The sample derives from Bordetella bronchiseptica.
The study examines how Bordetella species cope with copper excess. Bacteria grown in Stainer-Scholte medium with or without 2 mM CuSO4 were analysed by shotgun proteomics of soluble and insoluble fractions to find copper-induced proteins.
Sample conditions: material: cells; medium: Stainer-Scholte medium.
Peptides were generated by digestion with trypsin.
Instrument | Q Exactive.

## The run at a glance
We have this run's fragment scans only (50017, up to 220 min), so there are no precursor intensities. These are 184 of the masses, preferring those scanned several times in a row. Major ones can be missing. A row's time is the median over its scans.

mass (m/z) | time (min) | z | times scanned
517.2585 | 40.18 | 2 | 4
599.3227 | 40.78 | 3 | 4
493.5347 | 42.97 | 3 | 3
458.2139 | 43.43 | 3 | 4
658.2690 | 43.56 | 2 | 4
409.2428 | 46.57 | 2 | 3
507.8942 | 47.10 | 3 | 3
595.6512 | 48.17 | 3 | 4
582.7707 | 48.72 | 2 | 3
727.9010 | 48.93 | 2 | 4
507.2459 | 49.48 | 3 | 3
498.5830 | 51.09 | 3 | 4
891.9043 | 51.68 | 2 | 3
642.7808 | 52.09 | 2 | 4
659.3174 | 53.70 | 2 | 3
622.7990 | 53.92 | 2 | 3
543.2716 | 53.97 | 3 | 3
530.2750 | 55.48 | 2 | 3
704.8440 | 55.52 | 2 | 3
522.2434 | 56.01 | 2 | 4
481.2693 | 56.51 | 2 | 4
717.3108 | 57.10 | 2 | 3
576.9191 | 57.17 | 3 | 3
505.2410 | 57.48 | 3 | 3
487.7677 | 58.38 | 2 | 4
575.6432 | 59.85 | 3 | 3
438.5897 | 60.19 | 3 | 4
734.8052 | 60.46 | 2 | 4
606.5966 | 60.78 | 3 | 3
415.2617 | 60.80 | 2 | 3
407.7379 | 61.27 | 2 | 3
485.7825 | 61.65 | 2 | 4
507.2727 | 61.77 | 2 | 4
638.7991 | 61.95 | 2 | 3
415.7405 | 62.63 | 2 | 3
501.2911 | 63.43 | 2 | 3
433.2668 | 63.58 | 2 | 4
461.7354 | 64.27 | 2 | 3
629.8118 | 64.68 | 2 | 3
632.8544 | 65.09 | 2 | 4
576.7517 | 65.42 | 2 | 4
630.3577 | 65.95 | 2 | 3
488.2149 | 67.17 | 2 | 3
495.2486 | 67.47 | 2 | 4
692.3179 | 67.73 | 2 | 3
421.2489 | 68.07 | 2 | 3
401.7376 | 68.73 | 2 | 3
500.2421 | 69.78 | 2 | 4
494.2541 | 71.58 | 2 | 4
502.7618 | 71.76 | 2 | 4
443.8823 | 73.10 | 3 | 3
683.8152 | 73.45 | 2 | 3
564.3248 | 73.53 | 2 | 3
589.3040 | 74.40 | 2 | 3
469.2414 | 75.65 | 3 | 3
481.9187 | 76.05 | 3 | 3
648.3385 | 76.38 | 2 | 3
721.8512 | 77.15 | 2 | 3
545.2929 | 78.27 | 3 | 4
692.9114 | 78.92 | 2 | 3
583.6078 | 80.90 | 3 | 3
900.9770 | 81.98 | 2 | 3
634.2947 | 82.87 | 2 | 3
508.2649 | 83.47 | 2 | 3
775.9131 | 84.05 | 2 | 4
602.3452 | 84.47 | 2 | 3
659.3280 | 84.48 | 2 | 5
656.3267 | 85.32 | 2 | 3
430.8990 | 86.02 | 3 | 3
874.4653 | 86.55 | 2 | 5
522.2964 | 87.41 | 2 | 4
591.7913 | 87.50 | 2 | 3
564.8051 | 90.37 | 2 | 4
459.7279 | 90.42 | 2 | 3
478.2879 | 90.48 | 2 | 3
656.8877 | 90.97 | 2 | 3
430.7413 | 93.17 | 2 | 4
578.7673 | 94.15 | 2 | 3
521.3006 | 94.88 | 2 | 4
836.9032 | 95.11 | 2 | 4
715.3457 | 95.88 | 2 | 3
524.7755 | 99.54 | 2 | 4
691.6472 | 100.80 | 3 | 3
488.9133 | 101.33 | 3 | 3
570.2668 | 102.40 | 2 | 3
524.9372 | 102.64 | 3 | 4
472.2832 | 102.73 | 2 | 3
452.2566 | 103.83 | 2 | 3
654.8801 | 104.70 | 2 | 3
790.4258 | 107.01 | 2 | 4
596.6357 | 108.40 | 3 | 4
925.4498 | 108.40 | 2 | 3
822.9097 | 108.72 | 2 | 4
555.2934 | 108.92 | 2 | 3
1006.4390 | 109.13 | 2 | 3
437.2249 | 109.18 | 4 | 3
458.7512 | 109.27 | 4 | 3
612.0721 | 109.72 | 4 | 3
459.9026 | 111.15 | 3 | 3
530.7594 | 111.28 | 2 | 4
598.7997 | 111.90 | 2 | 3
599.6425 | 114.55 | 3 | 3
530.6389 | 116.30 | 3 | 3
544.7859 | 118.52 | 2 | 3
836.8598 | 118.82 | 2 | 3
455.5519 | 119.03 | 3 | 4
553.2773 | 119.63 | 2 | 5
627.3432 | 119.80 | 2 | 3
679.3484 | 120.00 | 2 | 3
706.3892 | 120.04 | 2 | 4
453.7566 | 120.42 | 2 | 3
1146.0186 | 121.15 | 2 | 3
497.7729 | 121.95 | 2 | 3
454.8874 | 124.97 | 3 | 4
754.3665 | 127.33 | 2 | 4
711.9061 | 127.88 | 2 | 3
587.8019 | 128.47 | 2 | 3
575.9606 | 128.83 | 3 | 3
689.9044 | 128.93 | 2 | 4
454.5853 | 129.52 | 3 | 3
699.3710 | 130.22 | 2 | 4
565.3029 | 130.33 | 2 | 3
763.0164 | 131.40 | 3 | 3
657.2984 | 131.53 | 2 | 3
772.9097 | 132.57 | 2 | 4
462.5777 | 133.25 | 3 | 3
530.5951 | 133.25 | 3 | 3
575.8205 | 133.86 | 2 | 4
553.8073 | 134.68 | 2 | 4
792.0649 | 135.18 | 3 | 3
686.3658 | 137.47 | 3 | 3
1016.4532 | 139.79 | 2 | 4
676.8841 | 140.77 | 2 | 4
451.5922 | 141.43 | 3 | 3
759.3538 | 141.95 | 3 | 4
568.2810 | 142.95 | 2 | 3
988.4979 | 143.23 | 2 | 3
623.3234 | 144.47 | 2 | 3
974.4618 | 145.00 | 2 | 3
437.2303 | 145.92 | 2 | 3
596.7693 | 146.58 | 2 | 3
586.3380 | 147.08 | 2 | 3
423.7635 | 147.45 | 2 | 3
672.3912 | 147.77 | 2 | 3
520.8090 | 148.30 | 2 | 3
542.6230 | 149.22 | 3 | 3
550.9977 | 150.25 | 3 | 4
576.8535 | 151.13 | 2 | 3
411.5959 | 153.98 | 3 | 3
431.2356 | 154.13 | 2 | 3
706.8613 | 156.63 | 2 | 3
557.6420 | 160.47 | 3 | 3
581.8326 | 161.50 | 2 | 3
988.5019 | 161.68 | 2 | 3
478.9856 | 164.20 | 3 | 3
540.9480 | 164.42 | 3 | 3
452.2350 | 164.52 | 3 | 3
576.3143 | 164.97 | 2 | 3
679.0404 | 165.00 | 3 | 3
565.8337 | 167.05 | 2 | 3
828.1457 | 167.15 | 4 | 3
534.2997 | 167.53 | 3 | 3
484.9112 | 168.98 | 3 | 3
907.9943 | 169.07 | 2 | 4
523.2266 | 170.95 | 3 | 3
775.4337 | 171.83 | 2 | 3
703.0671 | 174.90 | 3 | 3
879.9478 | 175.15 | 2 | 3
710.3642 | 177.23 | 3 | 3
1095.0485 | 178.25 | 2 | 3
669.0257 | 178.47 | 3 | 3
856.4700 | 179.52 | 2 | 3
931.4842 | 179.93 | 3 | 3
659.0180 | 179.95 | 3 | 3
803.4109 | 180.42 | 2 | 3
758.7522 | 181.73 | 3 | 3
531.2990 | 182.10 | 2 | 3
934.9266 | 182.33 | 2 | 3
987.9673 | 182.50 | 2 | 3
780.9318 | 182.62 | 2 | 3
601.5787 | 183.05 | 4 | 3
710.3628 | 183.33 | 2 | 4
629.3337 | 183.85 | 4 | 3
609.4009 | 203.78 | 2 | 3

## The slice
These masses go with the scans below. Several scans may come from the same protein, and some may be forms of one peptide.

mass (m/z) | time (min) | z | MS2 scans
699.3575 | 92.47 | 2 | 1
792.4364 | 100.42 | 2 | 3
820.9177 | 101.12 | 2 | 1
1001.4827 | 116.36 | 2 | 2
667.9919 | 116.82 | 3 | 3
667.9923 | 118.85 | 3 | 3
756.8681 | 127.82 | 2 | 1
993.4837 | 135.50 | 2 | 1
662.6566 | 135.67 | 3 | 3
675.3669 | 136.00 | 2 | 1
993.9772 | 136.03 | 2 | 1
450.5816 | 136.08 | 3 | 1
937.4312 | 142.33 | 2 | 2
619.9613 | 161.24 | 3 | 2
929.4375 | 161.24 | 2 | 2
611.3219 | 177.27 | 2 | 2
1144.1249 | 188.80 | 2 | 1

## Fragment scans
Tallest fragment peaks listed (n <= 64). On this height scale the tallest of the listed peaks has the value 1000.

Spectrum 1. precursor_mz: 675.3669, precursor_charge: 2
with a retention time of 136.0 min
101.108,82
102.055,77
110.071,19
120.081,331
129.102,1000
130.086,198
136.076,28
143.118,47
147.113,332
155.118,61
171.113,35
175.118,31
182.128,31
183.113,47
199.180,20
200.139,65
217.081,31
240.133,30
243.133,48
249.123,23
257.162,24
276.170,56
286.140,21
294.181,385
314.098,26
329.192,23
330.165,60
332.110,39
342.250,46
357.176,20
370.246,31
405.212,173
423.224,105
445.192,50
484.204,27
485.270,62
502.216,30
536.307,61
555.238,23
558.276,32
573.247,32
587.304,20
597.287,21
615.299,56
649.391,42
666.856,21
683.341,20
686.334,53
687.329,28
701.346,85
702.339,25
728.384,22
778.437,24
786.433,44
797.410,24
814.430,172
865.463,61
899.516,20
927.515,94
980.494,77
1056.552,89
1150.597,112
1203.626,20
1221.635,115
Assigned peaks: y1 +K (147.113); y2 +F (294.181); y3 +E (423.224); y4 +I (536.307); y5 +L (649.391); y6 +E (778.437); y7 +S (865.463); y8 +D (980.494); y10 +GL (1150.597); y11 +A (1221.635); b2 +KA (200.139); b3 +G (257.162); b4 +L (370.246); b5 +D (485.270); b7 +SE (701.346); b8 +L (814.430); b9 +I (927.515); b10 +E (1056.552); b11 +F (1203.626); y1-H2O (129.102); y1-NH3 (130.086); y2-H2O (276.170); y3-H2O (405.212); b2-H2O (182.128); b2-NH3 (183.113); b3-NH3 (240.133); b7-H2O (683.341); b8-NH3 (797.410); a1 (101.108); a4 (342.250); a8 (786.433); a9 (899.516); precursor-NH3++ (666.856); GL-CO internal (143.118); GL internal (171.113); SE internal (217.081); EL internal (243.133); GLD internal (286.140); DSE-H2O internal (314.098); SEL internal (330.165); DSE internal (332.110); AGLD internal (357.176); LDSE internal (445.192); immonium E (102.055); immonium F (120.081)
Leading candidate: KAGLDSELIEFK (prob. 99%)
Protein: NMT1/THI5-like protein (L490_2849, A0ABR4RBE6)

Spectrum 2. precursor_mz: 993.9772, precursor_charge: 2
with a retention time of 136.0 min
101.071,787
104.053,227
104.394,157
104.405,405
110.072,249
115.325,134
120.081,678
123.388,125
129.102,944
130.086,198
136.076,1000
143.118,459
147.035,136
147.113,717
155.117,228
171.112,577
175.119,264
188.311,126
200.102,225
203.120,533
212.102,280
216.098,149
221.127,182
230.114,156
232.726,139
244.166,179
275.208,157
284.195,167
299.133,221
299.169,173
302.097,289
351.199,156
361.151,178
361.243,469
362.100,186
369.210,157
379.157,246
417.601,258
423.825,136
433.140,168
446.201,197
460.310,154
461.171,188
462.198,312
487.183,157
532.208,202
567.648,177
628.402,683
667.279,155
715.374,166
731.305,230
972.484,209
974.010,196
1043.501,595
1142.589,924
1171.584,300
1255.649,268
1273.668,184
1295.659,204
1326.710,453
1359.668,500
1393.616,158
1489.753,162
Assigned peaks: y1 +K (147.113); y2 +K (275.208); y6 (715.374); y8 +QE (972.484); y9 +A (1043.501); y10 +V (1142.589); y11 +I (1255.649); y12 +A (1326.710); b4 (461.171); b5 +A (532.208); b7 +QA (731.305); y1-H2O (129.102); y1-NH3 (130.086); a2 (203.120); AIV internal (284.195); DDA internal (302.097); MDD internal (362.100); MDDA internal (433.140); immonium Q (101.071); immonium M (104.053); immonium Y (136.076)
Leading candidate: VMDDAQAIVAQEGGYYKK at M+1 (prob. 80%) or VMDDAQ(deam)AIVAQEGGYYKK (prob. 10%)
The extra dalton could be deamidation or an isotope peak.
Protein: NMT1/THI5-like protein (L490_2849, A0ABR4RBE6)

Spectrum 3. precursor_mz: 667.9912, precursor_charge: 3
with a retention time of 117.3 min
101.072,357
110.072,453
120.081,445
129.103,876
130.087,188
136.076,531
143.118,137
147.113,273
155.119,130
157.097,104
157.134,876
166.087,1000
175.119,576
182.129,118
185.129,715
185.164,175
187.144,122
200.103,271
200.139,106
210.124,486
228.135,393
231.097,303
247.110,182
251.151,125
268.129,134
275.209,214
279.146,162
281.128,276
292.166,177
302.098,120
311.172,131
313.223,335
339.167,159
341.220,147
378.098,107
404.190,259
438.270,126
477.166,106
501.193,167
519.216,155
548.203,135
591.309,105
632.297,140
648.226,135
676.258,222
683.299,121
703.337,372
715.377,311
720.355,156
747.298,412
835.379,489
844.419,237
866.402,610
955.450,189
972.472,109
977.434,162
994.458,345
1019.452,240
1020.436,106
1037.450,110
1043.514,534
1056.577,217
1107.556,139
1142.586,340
Assigned peaks: y1 +K (147.113); y2 +K (275.209); y3 +Y (438.270); y6 +GGY (715.377); y7 +E (844.419); y8 +Q (972.472); y9 +A (1043.514); y10 +V (1142.586); b2 +VM(ox) (247.110); b4 +DD (477.166); b5 +A (548.203); b6 +Q (676.258); b7 +A (747.298); y1-H2O (129.103); y1-NH3 (130.087); y8-NH3 (955.450); b7-CH4SO (683.299); DDA internal (302.098); M(ox)DD internal (378.098); immonium Q (101.072); immonium Y (136.076)
Leading candidate: VM(ox)DDAQAIVAQEGGYYKK (prob. 99%)
Protein: NMT1/THI5-like protein (L490_2849, A0ABR4RBE6)

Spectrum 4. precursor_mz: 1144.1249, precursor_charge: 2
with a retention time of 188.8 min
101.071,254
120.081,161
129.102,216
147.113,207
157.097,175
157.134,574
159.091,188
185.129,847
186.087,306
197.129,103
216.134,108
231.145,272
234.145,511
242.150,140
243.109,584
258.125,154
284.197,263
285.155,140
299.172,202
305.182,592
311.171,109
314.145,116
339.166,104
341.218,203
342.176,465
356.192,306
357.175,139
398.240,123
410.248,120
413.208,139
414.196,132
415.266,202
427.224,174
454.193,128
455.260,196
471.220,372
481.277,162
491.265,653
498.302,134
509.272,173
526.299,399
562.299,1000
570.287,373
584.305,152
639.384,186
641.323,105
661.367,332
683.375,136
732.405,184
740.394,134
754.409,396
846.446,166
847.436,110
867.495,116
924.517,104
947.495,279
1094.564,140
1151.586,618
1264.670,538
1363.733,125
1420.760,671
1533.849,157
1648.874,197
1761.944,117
Assigned peaks: y1 +K (147.113); y2 +S (234.145); y3 +A (305.182); y4 +W (491.265); y5 +A (562.299); y6 +V (661.367); y7 +A (732.405); y8 +N (846.446); y9 +T (947.495); y10 +F (1094.564); y11 +G (1151.586); y12 +L (1264.670); y13 +V (1363.733); y14 +G (1420.760); y15 +I (1533.849); y16 +D (1648.874); y17 +L (1761.944); b2 +AI (185.129); b3 +V (284.197); b4 +G (341.218); b5 +G (398.240); b6 +Q (526.299); b7 +L (639.384); b8 +D (754.409); b9 +I (867.495); b10 +G (924.517); y1-H2O (129.102); y2-H2O (216.134); b6-NH3 (509.272); a2 (157.134); a6 (498.302); VG internal (157.097); GQ internal (186.087); QL internal (242.150); GGQ internal (243.109); AW internal (258.125); NAV internal (285.155); GQL internal (299.172); VGGQ internal (342.176); GGQL internal (356.192); QLD internal (357.175); GQLD internal (414.196); immonium Q (101.071); immonium F (120.081); immonium W (159.091)
Leading candidate: AIVGGQLDIGVLGFTNAVAWASK (prob. 99%)
Protein: NMT1/THI5-like protein (L490_2849, A0ABR4RBE6)

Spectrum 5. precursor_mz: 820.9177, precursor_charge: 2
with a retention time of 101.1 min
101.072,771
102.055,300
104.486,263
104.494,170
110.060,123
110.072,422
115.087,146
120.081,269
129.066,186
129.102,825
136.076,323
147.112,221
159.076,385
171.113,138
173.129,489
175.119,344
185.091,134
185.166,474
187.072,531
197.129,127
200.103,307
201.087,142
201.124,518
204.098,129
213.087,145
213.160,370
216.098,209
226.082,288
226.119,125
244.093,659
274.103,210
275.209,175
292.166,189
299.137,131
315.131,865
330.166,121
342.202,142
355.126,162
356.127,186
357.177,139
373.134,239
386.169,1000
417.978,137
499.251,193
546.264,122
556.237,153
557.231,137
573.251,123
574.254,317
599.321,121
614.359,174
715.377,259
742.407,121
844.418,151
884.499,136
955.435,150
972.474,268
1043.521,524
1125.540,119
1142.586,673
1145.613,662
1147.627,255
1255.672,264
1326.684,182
Against scan 3, the neutral mass is about 361.13 Da lighter. The peaks in common include scan 3's y1, y2, y6, y7, y8, y9 and y10. Shifted by that mass: that scan's b5 to 187.072 (b2 here), b6 to 315.131 (b3 here), b7 to 386.169 (b4 here).
Assigned peaks: y1 +K (147.112); y2 +K (275.209); y6 (715.377); y7 +E (844.418); y8 +Q (972.474); y9 +A (1043.521); y10 +V (1142.586); y11 +I (1255.672); y12 +A (1326.684); b2 +DA (187.072); b3 +Q (315.131); b4 +A (386.169); b5 +I (499.251); y1-H2O (129.102); y8-NH3 (955.435); y10-NH3 (1125.540); a2 (159.076); EGG-H2O internal (226.082); EGG internal (244.093); immonium Q (101.072); immonium E (102.055); immonium Y (136.076)
Leading candidate: DAQAIVAQEGGYYKK (prob. 99%)
Protein: NMT1/THI5-like protein (L490_2849, A0ABR4RBE6)

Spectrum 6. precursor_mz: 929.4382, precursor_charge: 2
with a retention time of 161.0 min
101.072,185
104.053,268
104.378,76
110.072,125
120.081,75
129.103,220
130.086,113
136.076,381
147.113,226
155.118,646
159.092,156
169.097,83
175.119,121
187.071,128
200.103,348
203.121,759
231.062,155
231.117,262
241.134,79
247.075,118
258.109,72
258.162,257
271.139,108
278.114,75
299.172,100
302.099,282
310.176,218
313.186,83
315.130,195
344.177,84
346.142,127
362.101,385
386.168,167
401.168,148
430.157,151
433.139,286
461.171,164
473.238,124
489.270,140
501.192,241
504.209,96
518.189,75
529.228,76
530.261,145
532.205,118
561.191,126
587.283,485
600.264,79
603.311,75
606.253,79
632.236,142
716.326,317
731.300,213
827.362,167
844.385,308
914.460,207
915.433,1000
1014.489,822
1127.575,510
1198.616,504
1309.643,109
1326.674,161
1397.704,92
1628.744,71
Assigned peaks: y1 +K (147.113); y2 +Y (310.176); y3 +Y (473.238); y4 +G (530.261); y5 +G (587.283); y6 +E (716.326); y8 +AQ (915.433); y10 +IV (1127.575); y11 +A (1198.616); y12 +Q (1326.674); y13 +A (1397.704); b2 +VM (231.117); b3 +D (346.142); b4 +D (461.171); b5 +A (532.205); b7 +QA (731.300); b8 +I (844.385); b10 +VA (1014.489); y1-H2O (129.103); y1-NH3 (130.086); y12-NH3 (1309.643); b8-NH3 (827.362); a2 (203.121); a5 (504.209); DA internal (187.071); AQ internal (200.103); DD internal (231.062); MD internal (247.075); QE internal (258.109); AQA internal (271.139); GGY internal (278.114); VAQ internal (299.172); DDA internal (302.099); QAI internal (313.186); DAQ internal (315.130); MDD internal (362.101); DAQA internal (386.168); DDAQ internal (430.157); MDDA internal (433.139); immonium Q (101.072); immonium M (104.053); immonium Y (136.076)
Leading candidate: VMDDAQAIVAQEGGYYK (prob. 99%)
Protein: NMT1/THI5-like protein (L490_2849, A0ABR4RBE6)

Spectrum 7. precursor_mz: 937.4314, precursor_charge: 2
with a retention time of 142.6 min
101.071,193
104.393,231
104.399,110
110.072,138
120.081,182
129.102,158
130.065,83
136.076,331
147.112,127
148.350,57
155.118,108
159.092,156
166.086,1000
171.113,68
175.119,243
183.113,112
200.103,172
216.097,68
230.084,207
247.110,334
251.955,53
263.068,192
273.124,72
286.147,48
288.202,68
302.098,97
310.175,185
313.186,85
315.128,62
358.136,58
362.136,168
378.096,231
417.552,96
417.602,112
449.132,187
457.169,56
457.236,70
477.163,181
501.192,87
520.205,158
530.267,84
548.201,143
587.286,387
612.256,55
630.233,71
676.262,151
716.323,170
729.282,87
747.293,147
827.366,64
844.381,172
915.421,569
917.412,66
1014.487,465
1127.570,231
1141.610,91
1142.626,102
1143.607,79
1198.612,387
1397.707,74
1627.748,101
Compared with scan 6, the neutral mass is about 15.99 Da heavier. Recurring here: that scan's y2, y4, y5, y6, y8, y10, y11 and y13. Shifted by that mass: scan 6's b2 to 247.110, b3 to 362.136, b4 to 477.163, b5 to 548.201, b7 to 747.293.
Assigned peaks: y1 +K (147.112); y2 +Y (310.175); y4 +GY (530.267); y5 +G (587.286); y6 +E (716.323); y7 +Q (844.381); y8 +A (915.421); y9 +V (1014.487); y10 +I (1127.570); y11 +A (1198.612); y13 +AQ (1397.707); y15 +DD (1627.748); b2 +VM(ox) (247.110); b3 +D (362.136); b4 +D (477.163); b5 +A (548.201); b6 +Q (676.262); b7 +A (747.293); y1-H2O (129.102); y7-NH3 (827.366); b2-CH4SO (183.113); b6-CH4SO (612.256); b7-H2O (729.282); a5 (520.205); VA internal (171.113); AQ internal (200.103); M(ox)D internal (263.068); DDA internal (302.098); QAI internal (313.186); DAQ internal (315.128); M(ox)DD internal (378.096); M(ox)DDA internal (449.132); immonium Q (101.071); immonium Y (136.076)
Leading candidate: VM(ox)DDAQAIVAQEGGYYK (prob. 99%)
Protein: NMT1/THI5-like protein (L490_2849, A0ABR4RBE6)

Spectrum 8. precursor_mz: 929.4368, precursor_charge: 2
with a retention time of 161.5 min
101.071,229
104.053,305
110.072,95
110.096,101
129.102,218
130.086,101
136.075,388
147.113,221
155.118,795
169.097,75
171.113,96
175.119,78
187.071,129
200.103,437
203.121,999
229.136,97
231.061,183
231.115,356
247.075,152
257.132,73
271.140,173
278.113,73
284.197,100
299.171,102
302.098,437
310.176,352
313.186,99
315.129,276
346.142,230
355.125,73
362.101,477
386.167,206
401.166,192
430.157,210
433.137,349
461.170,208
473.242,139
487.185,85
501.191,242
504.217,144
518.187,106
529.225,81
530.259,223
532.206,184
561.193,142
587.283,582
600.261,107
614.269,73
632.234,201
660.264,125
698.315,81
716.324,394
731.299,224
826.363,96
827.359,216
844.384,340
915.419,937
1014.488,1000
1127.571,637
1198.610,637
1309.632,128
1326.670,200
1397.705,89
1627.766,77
Same precursor as scan 6. Recurring here: scan 6's y4, y5, y6, y8, y10, y11, y12 and y13.
Assigned peaks: y1 +K (147.113); y2 +Y (310.176); y3 +Y (473.242); y4 +G (530.259); y5 +G (587.283); y6 +E (716.324); y8 +AQ (915.419); y10 +IV (1127.571); y11 +A (1198.610); y12 +Q (1326.670); y13 +A (1397.705); y15 +DD (1627.766); b2 +VM (231.115); b3 +D (346.142); b4 +D (461.170); b5 +A (532.206); b6 +Q (660.264); b7 +A (731.299); b8 +I (844.384); b10 +VA (1014.488); y1-H2O (129.102); y1-NH3 (130.086); y6-H2O (698.315); y12-NH3 (1309.632); b8-NH3 (827.359); a2 (203.121); VA internal (171.113); DA internal (187.071); AQ internal (200.103); DD internal (231.061); MD internal (247.075); AQA internal (271.140); GGY internal (278.113); AIV internal (284.197); VAQ internal (299.171); DDA internal (302.098); QAI internal (313.186); DAQ internal (315.129); MDD internal (362.101); DAQA internal (386.167); DDAQ internal (430.157); MDDA internal (433.137); immonium Q (101.071); immonium M (104.053); immonium Y (136.075)
Leading candidate: VMDDAQAIVAQEGGYYK (prob. 99%)
Protein: NMT1/THI5-like protein (L490_2849, A0ABR4RBE6)

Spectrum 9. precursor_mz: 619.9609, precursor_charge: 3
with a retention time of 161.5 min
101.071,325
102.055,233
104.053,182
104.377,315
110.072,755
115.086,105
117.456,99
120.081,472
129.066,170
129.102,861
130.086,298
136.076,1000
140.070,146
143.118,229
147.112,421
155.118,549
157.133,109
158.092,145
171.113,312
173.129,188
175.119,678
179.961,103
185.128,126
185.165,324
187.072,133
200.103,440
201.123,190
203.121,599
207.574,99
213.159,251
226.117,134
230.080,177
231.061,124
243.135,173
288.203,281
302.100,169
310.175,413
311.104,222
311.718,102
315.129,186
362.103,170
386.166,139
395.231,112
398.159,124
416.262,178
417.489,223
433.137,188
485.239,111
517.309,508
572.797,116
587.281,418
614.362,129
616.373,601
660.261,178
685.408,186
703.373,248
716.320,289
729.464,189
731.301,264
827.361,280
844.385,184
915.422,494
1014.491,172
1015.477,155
Same neutral mass as scan 6, at another charge. Shared peaks include scan 6's b7, b8, b10, y1, y2, y5, y6 and y8.
Assigned peaks: y1 +K (147.112); y2 +Y (310.175); y5 +GGY (587.281); y6 +E (716.320); y8 +AQ (915.422); b6 (660.261); b7 +A (731.301); b8 +I (844.385); b10 +VA (1014.491); y1-H2O (129.102); y1-NH3 (130.086); b8-NH3 (827.361); a2 (203.121); DDA internal (302.100); DAQ internal (315.129); MDD internal (362.103); DAQA internal (386.166); MDDA internal (433.137); immonium Q (101.071); immonium E (102.055); immonium M (104.053); immonium Y (136.076)
Leading candidate: VMDDAQAIVAQEGGYYK (prob. 99%)
Protein: NMT1/THI5-like protein (L490_2849, A0ABR4RBE6)

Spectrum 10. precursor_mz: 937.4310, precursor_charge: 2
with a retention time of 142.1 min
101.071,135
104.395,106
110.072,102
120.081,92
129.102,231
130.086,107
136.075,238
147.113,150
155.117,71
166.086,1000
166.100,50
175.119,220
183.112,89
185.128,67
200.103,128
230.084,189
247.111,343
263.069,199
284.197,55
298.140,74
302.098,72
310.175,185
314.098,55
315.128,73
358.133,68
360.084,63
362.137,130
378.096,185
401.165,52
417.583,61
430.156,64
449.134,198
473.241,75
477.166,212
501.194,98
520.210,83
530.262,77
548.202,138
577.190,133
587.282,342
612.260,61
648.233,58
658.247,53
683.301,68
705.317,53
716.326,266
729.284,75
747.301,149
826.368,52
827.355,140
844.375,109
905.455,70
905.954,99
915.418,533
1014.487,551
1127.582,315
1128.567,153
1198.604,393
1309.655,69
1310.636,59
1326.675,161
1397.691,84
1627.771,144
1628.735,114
The same precursor as scan 7. The peaks in common include scan 7's y6, y7, y8, y9, y10, y11, y13 and y15.
Assigned peaks: y1 +K (147.113); y2 +Y (310.175); y3 +Y (473.241); y4 +G (530.262); y5 +G (587.282); y6 +E (716.326); y7 +Q (844.375); y8 +A (915.418); y9 +V (1014.487); y10 +I (1127.582); y11 +A (1198.604); y12 +Q (1326.675); y13 +A (1397.691); y15 +DD (1627.771); b2 +VM(ox) (247.111); b3 +D (362.137); b4 +D (477.166); b5 +A (548.202); b7 +QA (747.301); y1-H2O (129.102); y1-NH3 (130.086); y7-H2O (826.368); y7-NH3 (827.355); y12-NH3 (1309.655); b2-CH4SO (183.112); b3-CH4SO (298.140); b6-CH4SO (612.260); b6-H2O (658.247); b7-CH4SO (683.301); b7-H2O (729.284); a5 (520.210); AI internal (185.128); AQ internal (200.103); M(ox)D internal (263.069); AIV internal (284.197); DDA internal (302.098); DAQ internal (315.128); M(ox)DD internal (378.096); DDAQ internal (430.156); M(ox)DDA internal (449.134); immonium Q (101.071); immonium Y (136.075)
Leading candidate: VM(ox)DDAQAIVAQEGGYYK (prob. 99%)
Protein: NMT1/THI5-like protein (L490_2849, A0ABR4RBE6)

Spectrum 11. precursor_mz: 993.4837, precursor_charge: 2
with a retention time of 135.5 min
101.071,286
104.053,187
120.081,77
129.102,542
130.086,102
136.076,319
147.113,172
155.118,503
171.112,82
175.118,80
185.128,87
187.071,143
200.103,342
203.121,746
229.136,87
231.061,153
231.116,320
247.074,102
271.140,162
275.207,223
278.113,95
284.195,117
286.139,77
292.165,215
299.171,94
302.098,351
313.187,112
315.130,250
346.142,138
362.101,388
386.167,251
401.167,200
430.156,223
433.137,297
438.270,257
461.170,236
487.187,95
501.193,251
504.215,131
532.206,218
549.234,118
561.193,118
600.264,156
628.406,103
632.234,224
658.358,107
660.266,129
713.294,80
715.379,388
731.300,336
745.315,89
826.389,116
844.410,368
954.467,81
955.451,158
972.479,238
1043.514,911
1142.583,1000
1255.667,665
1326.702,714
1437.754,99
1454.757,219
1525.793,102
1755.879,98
Compared with scan 3, this peptide measures about 16.00 Da lighter. The peaks in common include scan 3's y1, y2, y3, y6, y7, y8, y9 and y10. Shifted by that mass: that scan's b2 to 231.116, b4 to 461.170, b5 to 532.206, b6 to 660.266, b7 to 731.300.
Assigned peaks: y1 +K (147.113); y2 +K (275.207); y3 +Y (438.270); y5 +GY (658.358); y6 +G (715.379); y7 +E (844.410); y8 +Q (972.479); y9 +A (1043.514); y10 +V (1142.583); y11 +I (1255.667); y12 +A (1326.702); y13 +Q (1454.757); y14 +A (1525.793); b2 +VM (231.116); b3 +D (346.142); b4 +D (461.170); b5 +A (532.206); b6 +Q (660.266); b7 +A (731.300); y1-H2O (129.102); y1-NH3 (130.086); y8-H2O (954.467); y8-NH3 (955.451); b7-H2O (713.294); a2 (203.121); a5 (504.215); VA internal (171.112); AI internal (185.128); DA internal (187.071); AQ internal (200.103); DD internal (231.061); MD internal (247.074); AQA internal (271.140); GGY internal (278.113); AIV internal (284.195); YK internal (292.165); VAQ internal (299.171); DDA internal (302.098); QAI internal (313.187); DAQ internal (315.130); MDD internal (362.101); DAQA internal (386.167); DDAQ internal (430.156); MDDA internal (433.137); immonium Q (101.071); immonium M (104.053); immonium Y (136.076)
Leading candidate: VMDDAQAIVAQEGGYYKK (prob. 99%)
Protein: NMT1/THI5-like protein (L490_2849, A0ABR4RBE6)

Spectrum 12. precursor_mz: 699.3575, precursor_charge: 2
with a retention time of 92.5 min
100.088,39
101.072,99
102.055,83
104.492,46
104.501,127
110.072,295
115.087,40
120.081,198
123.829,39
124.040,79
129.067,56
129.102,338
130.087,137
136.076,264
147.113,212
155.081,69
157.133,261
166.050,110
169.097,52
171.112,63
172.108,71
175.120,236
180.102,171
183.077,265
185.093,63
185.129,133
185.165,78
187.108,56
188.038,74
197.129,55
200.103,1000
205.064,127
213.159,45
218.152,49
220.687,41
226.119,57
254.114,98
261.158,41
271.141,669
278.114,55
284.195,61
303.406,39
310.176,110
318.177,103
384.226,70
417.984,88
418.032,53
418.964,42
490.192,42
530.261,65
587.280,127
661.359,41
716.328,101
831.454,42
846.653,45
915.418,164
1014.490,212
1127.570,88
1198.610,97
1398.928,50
Relative to scan 8, the neutral mass is about 460.16 Da lighter. Shared peaks include scan 8's y1, y2, y4, y5, y6, y8, y10 and y11. Shifted by that mass: scan 8's b6 to 200.103 (b2 here), b7 to 271.141 (b3 here), b8 to 384.226 (b4 here).
Assigned peaks: y1 +K (147.113); y2 +Y (310.176); y4 +GY (530.261); y5 +G (587.280); y6 +E (716.328); y8 +AQ (915.418); y9 +V (1014.490); y10 +I (1127.570); y11 +A (1198.610); b2 +AQ (200.103); b3 +A (271.141); b4 +I (384.226); y1-H2O (129.102); y1-NH3 (130.087); b2-NH3 (183.077); b3-NH3 (254.114); a2 (172.108); AI-CO internal (157.133); VA internal (171.112); AI internal (185.129); IV-CO internal (185.165); IV internal (213.159); GGY internal (278.114); AIV internal (284.195); immonium Q (101.072); immonium E (102.055); immonium Y (136.076)
Leading candidate: AQAIVAQEGGYYK (prob. 99%)
Protein: NMT1/THI5-like protein (L490_2849, A0ABR4RBE6)

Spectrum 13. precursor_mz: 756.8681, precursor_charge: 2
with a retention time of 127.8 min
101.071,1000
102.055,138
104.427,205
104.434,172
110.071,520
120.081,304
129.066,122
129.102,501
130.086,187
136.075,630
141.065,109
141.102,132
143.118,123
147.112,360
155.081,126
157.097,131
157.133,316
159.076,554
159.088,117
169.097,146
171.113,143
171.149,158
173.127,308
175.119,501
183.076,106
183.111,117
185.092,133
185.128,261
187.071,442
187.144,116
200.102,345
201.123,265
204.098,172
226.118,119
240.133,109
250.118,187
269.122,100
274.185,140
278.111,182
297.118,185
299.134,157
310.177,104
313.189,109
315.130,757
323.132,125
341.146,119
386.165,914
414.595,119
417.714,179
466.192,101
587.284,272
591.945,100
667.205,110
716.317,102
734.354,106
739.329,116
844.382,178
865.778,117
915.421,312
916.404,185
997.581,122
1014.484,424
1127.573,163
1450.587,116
Compared with scan 12, the neutral mass is about 115.02 Da heavier. Shared peaks include that scan's y1, y2, y5, y6, y8, y9 and y10. Moved by the same mass: that scan's b2 to 315.130 (b3 here), b3 to 386.165 (b4 here).
Assigned peaks: y1 +K (147.112); y2 +Y (310.177); y5 +GGY (587.284); y6 +E (716.317); y7 +Q (844.382); y8 +A (915.421); y9 +V (1014.484); y10 +I (1127.573); b2 +DA (187.071); b3 +Q (315.130); b4 +A (386.165); y1-H2O (129.102); y1-NH3 (130.086); b3-H2O (297.118); a2 (159.076); GGY internal (278.111); QAI internal (313.189); immonium Q (101.071); immonium E (102.055); immonium Y (136.075)
Leading candidate: DAQAIVAQEGGYYK (prob. 99%)
Protein: NMT1/THI5-like protein (L490_2849, A0ABR4RBE6)

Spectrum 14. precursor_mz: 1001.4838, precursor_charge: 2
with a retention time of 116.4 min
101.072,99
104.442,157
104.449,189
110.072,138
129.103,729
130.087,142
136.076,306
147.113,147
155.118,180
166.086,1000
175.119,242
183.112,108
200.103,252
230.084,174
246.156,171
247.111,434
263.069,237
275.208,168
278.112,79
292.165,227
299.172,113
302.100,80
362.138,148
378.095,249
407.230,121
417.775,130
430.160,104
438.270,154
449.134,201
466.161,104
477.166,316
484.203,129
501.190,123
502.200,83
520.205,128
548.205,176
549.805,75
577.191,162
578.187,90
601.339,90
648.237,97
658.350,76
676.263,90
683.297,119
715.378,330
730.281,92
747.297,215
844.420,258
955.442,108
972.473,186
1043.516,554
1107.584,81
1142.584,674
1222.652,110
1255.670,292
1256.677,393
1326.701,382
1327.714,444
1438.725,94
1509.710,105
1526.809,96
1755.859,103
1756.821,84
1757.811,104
Same neutral mass as scan 3, in a different charge state. The peaks in common include scan 3's y1, y2, y3, y6, y7, y8, y9 and y10.
Assigned peaks: y1 +K (147.113); y2 +K (275.208); y3 +Y (438.270); y4 +Y (601.339); y5 +G (658.350); y6 +G (715.378); y7 +E (844.420); y8 +Q (972.473); y9 +A (1043.516); y10 +V (1142.584); y11 +I (1255.670); y12 +A (1326.701); y16 (1755.859); b2 +VM(ox) (247.111); b3 +D (362.138); b4 +D (477.166); b5 +A (548.205); b6 +Q (676.263); b7 +A (747.297); y1-H2O (129.103); y1-NH3 (130.087); b2-CH4SO (183.112); b5-CH4SO (484.203); b7-CH4SO (683.297); a5 (520.205); AQ internal (200.103); M(ox)D internal (263.069); GGY internal (278.112); YK internal (292.165); VAQ internal (299.172); DDA internal (302.100); M(ox)DD internal (378.095); DDAQ internal (430.160); M(ox)DDA internal (449.134); immonium Q (101.072); immonium Y (136.076); y11 isotope (1256.677); y12 isotope (1327.714)
Leading candidate: VM(ox)DDAQAIVAQEGGYYKK (prob. 99%)
Protein: NMT1/THI5-like protein (L490_2849, A0ABR4RBE6)

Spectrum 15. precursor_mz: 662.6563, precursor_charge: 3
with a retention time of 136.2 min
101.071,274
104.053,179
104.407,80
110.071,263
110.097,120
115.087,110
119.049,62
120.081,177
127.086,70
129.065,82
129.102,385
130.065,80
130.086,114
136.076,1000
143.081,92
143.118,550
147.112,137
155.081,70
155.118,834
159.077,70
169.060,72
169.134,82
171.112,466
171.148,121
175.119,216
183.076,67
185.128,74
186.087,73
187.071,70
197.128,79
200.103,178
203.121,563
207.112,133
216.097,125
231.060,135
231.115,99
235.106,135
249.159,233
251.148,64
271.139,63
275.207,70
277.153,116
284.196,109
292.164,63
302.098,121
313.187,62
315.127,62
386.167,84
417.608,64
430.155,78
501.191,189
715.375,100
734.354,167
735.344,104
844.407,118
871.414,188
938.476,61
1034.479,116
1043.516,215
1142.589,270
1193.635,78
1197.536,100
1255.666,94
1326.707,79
Same neutral mass as scan 11, at another charge. Recurring here: that scan's y1, y2, y6, y7, y9, y10, y11 and y12.
Assigned peaks: y1 +K (147.112); y2 +K (275.207); y6 (715.375); y7 +E (844.407); y9 +AQ (1043.516); y10 +V (1142.589); y11 +I (1255.666); y12 +A (1326.707); b2 +VM (231.115); y1-H2O (129.102); y1-NH3 (130.086); a2 (203.121); AQA internal (271.139); AIV internal (284.196); DDA internal (302.098); QAI internal (313.187); DAQ internal (315.127); DAQA internal (386.167); DDAQ internal (430.155); immonium Q (101.071); immonium M (104.053); immonium Y (136.076)
Leading candidate: VMDDAQAIVAQEGGYYKK (prob. 99%)
Protein: NMT1/THI5-like protein (L490_2849, A0ABR4RBE6)

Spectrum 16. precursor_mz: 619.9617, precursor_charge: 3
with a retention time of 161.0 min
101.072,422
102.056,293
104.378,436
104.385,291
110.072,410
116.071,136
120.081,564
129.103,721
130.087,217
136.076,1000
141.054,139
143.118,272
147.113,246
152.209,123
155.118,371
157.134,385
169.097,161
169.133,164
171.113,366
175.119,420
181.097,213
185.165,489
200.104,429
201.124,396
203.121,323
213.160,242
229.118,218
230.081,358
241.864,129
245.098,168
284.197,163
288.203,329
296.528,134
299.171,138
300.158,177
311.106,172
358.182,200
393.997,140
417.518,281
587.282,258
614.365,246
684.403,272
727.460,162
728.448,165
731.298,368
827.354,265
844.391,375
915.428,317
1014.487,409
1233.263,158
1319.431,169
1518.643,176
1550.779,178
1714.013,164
The same neutral mass as scan 6, in a different charge state and at about the same time. Shared peaks include scan 6's b7, b8, b10, y1, y5 and y8.
Assigned peaks: y1 +K (147.113); y5 (587.282); y8 +AQE (915.428); b7 (731.298); b8 +I (844.391); b10 +VA (1014.487); y1-H2O (129.103); y1-NH3 (130.087); b8-NH3 (827.354); a2 (203.121); AIV internal (284.197); VAQ internal (299.171); immonium Q (101.072); immonium E (102.056); immonium Y (136.076)
Leading candidate: VMDDAQAIVAQEGGYYK (prob. 90%)
Protein: NMT1/THI5-like protein (L490_2849, A0ABR4RBE6)

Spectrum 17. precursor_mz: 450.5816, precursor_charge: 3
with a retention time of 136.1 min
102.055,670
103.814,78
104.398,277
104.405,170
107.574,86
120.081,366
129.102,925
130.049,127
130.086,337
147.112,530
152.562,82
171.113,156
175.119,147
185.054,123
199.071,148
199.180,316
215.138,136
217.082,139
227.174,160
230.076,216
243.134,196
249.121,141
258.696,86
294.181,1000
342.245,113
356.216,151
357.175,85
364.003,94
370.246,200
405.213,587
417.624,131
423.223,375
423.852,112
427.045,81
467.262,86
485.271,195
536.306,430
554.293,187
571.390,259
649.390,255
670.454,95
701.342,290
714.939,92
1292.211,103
Same neutral mass as scan 1, at another charge and at about the same time. The peaks in common include that scan's b4, b5, b7, y1, y2, y3, y4 and y5.
Assigned peaks: y1 +K (147.112); y2 +F (294.181); y3 +E (423.223); y4 +I (536.306); y5 +L (649.390); b4 (370.246); b5 +D (485.271); b7 +SE (701.342); y1-H2O (129.102); y1-NH3 (130.086); y3-H2O (405.213); b5-H2O (467.262); b6-H2O (554.293); GL internal (171.113); SE-H2O internal (199.071); LI-CO internal (199.180); EL-CO internal (215.138); SE internal (217.082); LI internal (227.174); EL internal (243.134); ELI internal (356.216); AGLD internal (357.175); immonium E (102.055)
Leading candidate: KAGLDSELIEFK (prob. 99%)
Protein: NMT1/THI5-like protein (L490_2849, A0ABR4RBE6)

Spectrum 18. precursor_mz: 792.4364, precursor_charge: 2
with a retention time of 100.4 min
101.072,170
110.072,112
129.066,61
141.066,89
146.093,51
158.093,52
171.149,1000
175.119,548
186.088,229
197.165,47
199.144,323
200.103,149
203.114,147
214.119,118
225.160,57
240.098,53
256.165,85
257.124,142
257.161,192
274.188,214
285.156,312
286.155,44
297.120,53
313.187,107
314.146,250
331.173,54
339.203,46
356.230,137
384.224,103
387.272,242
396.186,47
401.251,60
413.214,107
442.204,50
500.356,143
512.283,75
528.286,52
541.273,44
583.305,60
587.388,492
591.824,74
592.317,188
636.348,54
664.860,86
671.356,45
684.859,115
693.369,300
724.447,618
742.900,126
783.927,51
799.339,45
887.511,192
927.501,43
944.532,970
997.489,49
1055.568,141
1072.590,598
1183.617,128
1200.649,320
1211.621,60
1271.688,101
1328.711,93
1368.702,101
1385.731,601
Assigned peaks: y1 +R (175.119); y2 +V (274.188); y3 +L (387.272); y4 +L (500.356); y5 +S (587.388); y6 +H (724.447); y7 +Y (887.511); y8 +G (944.532); y9 +Q (1072.590); y10 +Q (1200.649); y11 +A (1271.688); y11++ (636.348); y12 +G (1328.711); y12++ (664.860); y13 +G (1385.731); y13++ (693.369); y14++ +V (742.900); b2 +VV (199.144); b3 +G (256.165); b4 +G (313.187); b5 +A (384.224); b6 +Q (512.283); b10 (997.489); y1-NH3 (158.093); y2-NH3 (257.161); y8-NH3 (927.501); y9-NH3 (1055.568); y9-NH3++ (528.286); y10-NH3 (1183.617); y10-H2O++ (591.824); y10-NH3++ (592.317); y13-NH3 (1368.702); y13-NH3++ (684.859); a2 (171.149); a5 (356.230); precursor-NH3++ (783.927); GA internal (129.066); QG internal (186.088); AQ internal (200.103); VGG internal (214.119); QQ internal (257.124); VGGA internal (285.156); QQG internal (314.146); immonium Q (101.072); immonium H (110.072)
Leading candidate: VVGGAQQGYHSLLVR (prob. 99%)
Protein: NMT1/THI5-like protein (L490_2849, A0ABR4RBE6)

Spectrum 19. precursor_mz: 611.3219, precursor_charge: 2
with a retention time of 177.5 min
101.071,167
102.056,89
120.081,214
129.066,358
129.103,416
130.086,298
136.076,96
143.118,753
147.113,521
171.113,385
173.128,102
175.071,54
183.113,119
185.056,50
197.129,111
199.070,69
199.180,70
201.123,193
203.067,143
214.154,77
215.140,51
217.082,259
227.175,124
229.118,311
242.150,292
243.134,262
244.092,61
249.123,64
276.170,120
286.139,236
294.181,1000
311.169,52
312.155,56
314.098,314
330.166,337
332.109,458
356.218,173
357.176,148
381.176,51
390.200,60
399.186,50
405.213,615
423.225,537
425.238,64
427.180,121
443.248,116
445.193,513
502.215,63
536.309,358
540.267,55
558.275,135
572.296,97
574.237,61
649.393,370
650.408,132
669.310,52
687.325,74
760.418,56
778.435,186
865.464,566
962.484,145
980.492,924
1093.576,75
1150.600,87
Compared with scan 1, this peptide measures about 128.09 Da lighter. The peaks in common include that scan's y2, y3, y4, y5, y6, y7, y8 and y10. Shifted by that mass: that scan's b4 to 242.150 (b3 here), b5 to 357.176 (b4 here).
Assigned peaks: y1 +K (147.113); y2 +F (294.181); y3 +E (423.225); y4 +I (536.309); y5 +L (649.393); y6 +E (778.435); y7 +S (865.464); y8 +D (980.492); y9 +L (1093.576); y10 +G (1150.600); b2 +AG (129.066); b3 +L (242.150); b4 +D (357.176); y1-H2O (129.103); y1-NH3 (130.086); y2-H2O (276.170); y3-H2O (405.213); y6-H2O (760.418); y8-H2O (962.484); a2 (101.071); a3 (214.154); GL-CO internal (143.118); GL internal (171.113); DS-CO internal (175.071); DS-H2O internal (185.056); SE-H2O internal (199.070); LI-CO internal (199.180); LD-CO internal (201.123); DS internal (203.067); EL-CO internal (215.140); SE internal (217.082); LI internal (227.175); LD internal (229.118); EL internal (243.134); GLD internal (286.139); SEL-H2O internal (312.155); DSE-H2O internal (314.098); SEL internal (330.166); DSE internal (332.109); ELI internal (356.218); IEF internal (390.200); SELI internal (443.248); LDSE internal (445.193); immonium E (102.056); immonium F (120.081)
Leading candidate: AGLDSELIEFK (prob. 99%)
Protein: NMT1/THI5-like protein (L490_2849, A0ABR4RBE6)

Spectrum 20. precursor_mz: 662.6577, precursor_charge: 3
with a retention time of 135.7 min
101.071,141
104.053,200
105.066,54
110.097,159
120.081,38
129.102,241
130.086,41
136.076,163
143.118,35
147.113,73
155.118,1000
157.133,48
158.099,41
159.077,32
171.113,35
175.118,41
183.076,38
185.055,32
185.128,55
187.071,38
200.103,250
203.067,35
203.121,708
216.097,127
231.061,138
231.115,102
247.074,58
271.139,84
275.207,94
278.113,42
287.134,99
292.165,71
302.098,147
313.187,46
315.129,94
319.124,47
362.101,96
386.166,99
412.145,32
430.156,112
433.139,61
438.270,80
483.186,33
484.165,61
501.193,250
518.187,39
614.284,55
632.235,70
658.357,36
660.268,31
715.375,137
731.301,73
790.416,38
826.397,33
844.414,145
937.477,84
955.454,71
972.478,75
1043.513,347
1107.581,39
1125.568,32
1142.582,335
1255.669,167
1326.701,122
Same neutral mass as scan 11, at another charge and at about the same time. The peaks in common include scan 11's y5, y6, y7, y8, y9, y10, y11 and y12.
Assigned peaks: y1 +K (147.113); y2 +K (275.207); y3 +Y (438.270); y5 +GY (658.357); y6 +G (715.375); y7 +E (844.414); y8 +Q (972.478); y9 +A (1043.513); y10 +V (1142.582); y11 +I (1255.669); y12 +A (1326.701); b2 +VM (231.115); b6 (660.268); b7 +A (731.301); y1-H2O (129.102); y1-NH3 (130.086); y8-NH3 (955.454); a2 (203.121); VA-CO internal (143.118); AI-CO internal (157.133); DA-CO internal (159.077); VA internal (171.113); AI internal (185.128); DA internal (187.071); AQ internal (200.103); DD-CO internal (203.067); DD internal (231.061); MD internal (247.074); AQA internal (271.139); GGY internal (278.113); YK internal (292.165); DDA internal (302.098); QAI internal (313.187); DAQ internal (315.129); MDD internal (362.101); DAQA internal (386.166); DDAQ internal (430.156); MDDA internal (433.139); immonium Q (101.071); immonium M (104.053); immonium Y (136.076)
Leading candidate: VMDDAQAIVAQEGGYYKK (prob. 99%)
Protein: NMT1/THI5-like protein (L490_2849, A0ABR4RBE6)

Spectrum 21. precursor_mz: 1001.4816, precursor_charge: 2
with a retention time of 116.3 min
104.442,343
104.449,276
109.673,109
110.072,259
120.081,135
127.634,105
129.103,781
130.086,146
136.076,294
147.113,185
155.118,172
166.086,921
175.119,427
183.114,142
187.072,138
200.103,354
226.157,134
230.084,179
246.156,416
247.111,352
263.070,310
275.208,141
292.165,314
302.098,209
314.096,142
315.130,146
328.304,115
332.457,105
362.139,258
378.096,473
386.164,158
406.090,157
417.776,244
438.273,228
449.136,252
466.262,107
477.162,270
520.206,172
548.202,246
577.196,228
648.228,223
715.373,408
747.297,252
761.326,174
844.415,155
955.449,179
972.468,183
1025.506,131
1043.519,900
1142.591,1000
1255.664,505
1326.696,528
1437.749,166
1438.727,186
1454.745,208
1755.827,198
The same neutral mass as scan 3, in a different charge state. Shared peaks include scan 3's y1, y2, y3, y6, y7, y8, y9 and y10.
Assigned peaks: y1 +K (147.113); y2 +K (275.208); y3 +Y (438.273); y6 +GGY (715.373); y7 +E (844.415); y8 +Q (972.468); y9 +A (1043.519); y10 +V (1142.591); y11 +I (1255.664); y12 +A (1326.696); y13 +Q (1454.745); y16 +DDA (1755.827); b2 +VM(ox) (247.111); b3 +D (362.139); b4 +D (477.162); b5 +A (548.202); b7 +QA (747.297); y1-H2O (129.103); y1-NH3 (130.086); y8-NH3 (955.449); y9-H2O (1025.506); y13-NH3 (1437.749); b2-CH4SO (183.114); a5 (520.206); DA internal (187.072); AQ internal (200.103); M(ox)D internal (263.070); YK internal (292.165); DDA internal (302.098); DAQ internal (315.130); M(ox)DD internal (378.096); DAQA internal (386.164); M(ox)DDA internal (449.136); immonium Y (136.076)
Leading candidate: VM(ox)DDAQAIVAQEGGYYKK (prob. 99%)
Protein: NMT1/THI5-like protein (L490_2849, A0ABR4RBE6)

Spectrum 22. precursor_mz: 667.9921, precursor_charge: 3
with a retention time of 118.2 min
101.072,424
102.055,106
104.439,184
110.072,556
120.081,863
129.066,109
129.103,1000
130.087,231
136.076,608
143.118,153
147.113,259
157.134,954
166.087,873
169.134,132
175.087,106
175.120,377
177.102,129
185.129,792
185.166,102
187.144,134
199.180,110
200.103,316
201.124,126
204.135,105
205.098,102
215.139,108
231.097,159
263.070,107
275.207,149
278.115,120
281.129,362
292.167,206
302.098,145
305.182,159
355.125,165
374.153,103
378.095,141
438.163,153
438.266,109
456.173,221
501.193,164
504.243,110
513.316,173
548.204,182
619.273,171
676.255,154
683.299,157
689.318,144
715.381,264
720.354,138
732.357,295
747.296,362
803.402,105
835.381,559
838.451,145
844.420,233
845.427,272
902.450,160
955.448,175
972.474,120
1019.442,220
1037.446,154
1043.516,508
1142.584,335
The same neutral mass as scan 14, at another charge, but 2 min later. Recurring here: that scan's y1, y2, y3, y6, y7, y8, y9 and y10.
Assigned peaks: y1 +K (147.113); y2 +K (275.207); y3 +Y (438.266); y6 +GGY (715.381); y7 +E (844.420); y8 +Q (972.474); y9 +A (1043.516); y10 +V (1142.584); b5 (548.204); b6 +Q (676.255); b7 +A (747.296); y1-H2O (129.103); y1-NH3 (130.087); y8-NH3 (955.448); b7-CH4SO (683.299); GGY internal (278.115); DDA internal (302.098); M(ox)DD internal (378.095); immonium Q (101.072); immonium E (102.055); immonium Y (136.076)
Leading candidate: VM(ox)DDAQAIVAQEGGYYKK (prob. 99%)
Protein: NMT1/THI5-like protein (L490_2849, A0ABR4RBE6)

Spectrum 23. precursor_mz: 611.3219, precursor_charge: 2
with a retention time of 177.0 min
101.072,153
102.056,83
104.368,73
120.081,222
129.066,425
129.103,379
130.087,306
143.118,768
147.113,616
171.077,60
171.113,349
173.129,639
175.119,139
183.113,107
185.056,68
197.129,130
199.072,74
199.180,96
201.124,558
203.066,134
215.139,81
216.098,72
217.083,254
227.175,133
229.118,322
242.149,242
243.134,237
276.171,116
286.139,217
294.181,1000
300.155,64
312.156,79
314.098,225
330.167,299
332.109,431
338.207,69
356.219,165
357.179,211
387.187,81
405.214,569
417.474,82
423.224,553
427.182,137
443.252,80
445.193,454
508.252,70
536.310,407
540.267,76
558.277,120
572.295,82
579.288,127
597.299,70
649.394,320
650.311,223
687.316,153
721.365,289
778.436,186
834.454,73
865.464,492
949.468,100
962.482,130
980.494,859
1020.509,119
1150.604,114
The same precursor as scan 19. Shared peaks include scan 19's y2, y3, y4, y5, y6, y7, y8 and y10.
Assigned peaks: y1 +K (147.113); y2 +F (294.181); y3 +E (423.224); y4 +I (536.310); y5 +L (649.394); y6 +E (778.436); y7 +S (865.464); y8 +D (980.494); y10 +GL (1150.604); b2 +AG (129.066); b3 +L (242.149); b4 +D (357.179); y1-H2O (129.103); y1-NH3 (130.087); y2-H2O (276.171); y3-H2O (405.214); y8-H2O (962.482); a2 (101.072); GL-CO internal (143.118); GL internal (171.113); DS-H2O internal (185.056); SE-H2O internal (199.072); LI-CO internal (199.180); DS internal (203.066); EL-CO internal (215.139); SE internal (217.083); LI internal (227.175); LD internal (229.118); EL internal (243.134); GLD internal (286.139); SEL-H2O internal (312.156); DSE-H2O internal (314.098); SEL internal (330.167); DSE internal (332.109); ELI-H2O internal (338.207); ELI internal (356.219); SELI internal (443.252); LDSE internal (445.193); immonium E (102.056); immonium F (120.081)
Leading candidate: AGLDSELIEFK (prob. 99%)
Protein: NMT1/THI5-like protein (L490_2849, A0ABR4RBE6)
Likely interfering peptide: SLADLAAAGFER, charge 2, m/z 610.81; its peaks: y1 (175.119); b2 (201.124); b4 (387.187); y4 (508.252); y5 (579.288); y7 (721.365); y8 (834.454); y10 (1020.509)

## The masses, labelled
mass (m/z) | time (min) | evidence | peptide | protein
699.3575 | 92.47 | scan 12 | AQAIVAQEGGYYK | NMT1/THI5-like protein (A0ABR4RBE6)
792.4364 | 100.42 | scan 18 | VVGGAQQGYHSLLVR | NMT1/THI5-like protein (A0ABR4RBE6)
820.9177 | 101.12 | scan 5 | DAQAIVAQEGGYYKK | NMT1/THI5-like protein (A0ABR4RBE6)
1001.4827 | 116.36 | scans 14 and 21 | VM(ox)DDAQAIVAQEGGYYKK | NMT1/THI5-like protein (A0ABR4RBE6)
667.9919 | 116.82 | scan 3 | VM(ox)DDAQAIVAQEGGYYKK | NMT1/THI5-like protein (A0ABR4RBE6)
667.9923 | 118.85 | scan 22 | VM(ox)DDAQAIVAQEGGYYKK | NMT1/THI5-like protein (A0ABR4RBE6)
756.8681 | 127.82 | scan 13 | DAQAIVAQEGGYYK | NMT1/THI5-like protein (A0ABR4RBE6)
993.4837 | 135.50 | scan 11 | VMDDAQAIVAQEGGYYKK | NMT1/THI5-like protein (A0ABR4RBE6)
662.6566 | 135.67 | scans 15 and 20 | VMDDAQAIVAQEGGYYKK | NMT1/THI5-like protein (A0ABR4RBE6)
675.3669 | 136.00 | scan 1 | KAGLDSELIEFK | NMT1/THI5-like protein (A0ABR4RBE6)
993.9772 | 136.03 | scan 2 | VMDDAQAIVAQEGGYYKK at M+1 (uncertain) | NMT1/THI5-like protein (A0ABR4RBE6)
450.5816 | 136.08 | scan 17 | KAGLDSELIEFK | NMT1/THI5-like protein (A0ABR4RBE6)
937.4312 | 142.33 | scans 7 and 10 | VM(ox)DDAQAIVAQEGGYYK | NMT1/THI5-like protein (A0ABR4RBE6)
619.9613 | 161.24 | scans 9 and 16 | VMDDAQAIVAQEGGYYK | NMT1/THI5-like protein (A0ABR4RBE6)
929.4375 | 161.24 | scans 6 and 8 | VMDDAQAIVAQEGGYYK | NMT1/THI5-like protein (A0ABR4RBE6)
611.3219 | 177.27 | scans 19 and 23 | AGLDSELIEFK | NMT1/THI5-like protein (A0ABR4RBE6)
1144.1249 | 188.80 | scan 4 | AIVGGQLDIGVLGFTNAVAWASK | NMT1/THI5-like protein (A0ABR4RBE6)

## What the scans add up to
- Scans 1, 2, 3, 4, 5, 6, 7, 8, 9, 10, 11, 12, 13, 14, 15, 16, 17, 18, 19, 20, 21, 22 and 23: 9 peptides of NMT1/THI5-like protein (L490_2849, A0ABR4RBE6). These scans cover residues 34-62, 70-92 and 98-112 of its 332 residues.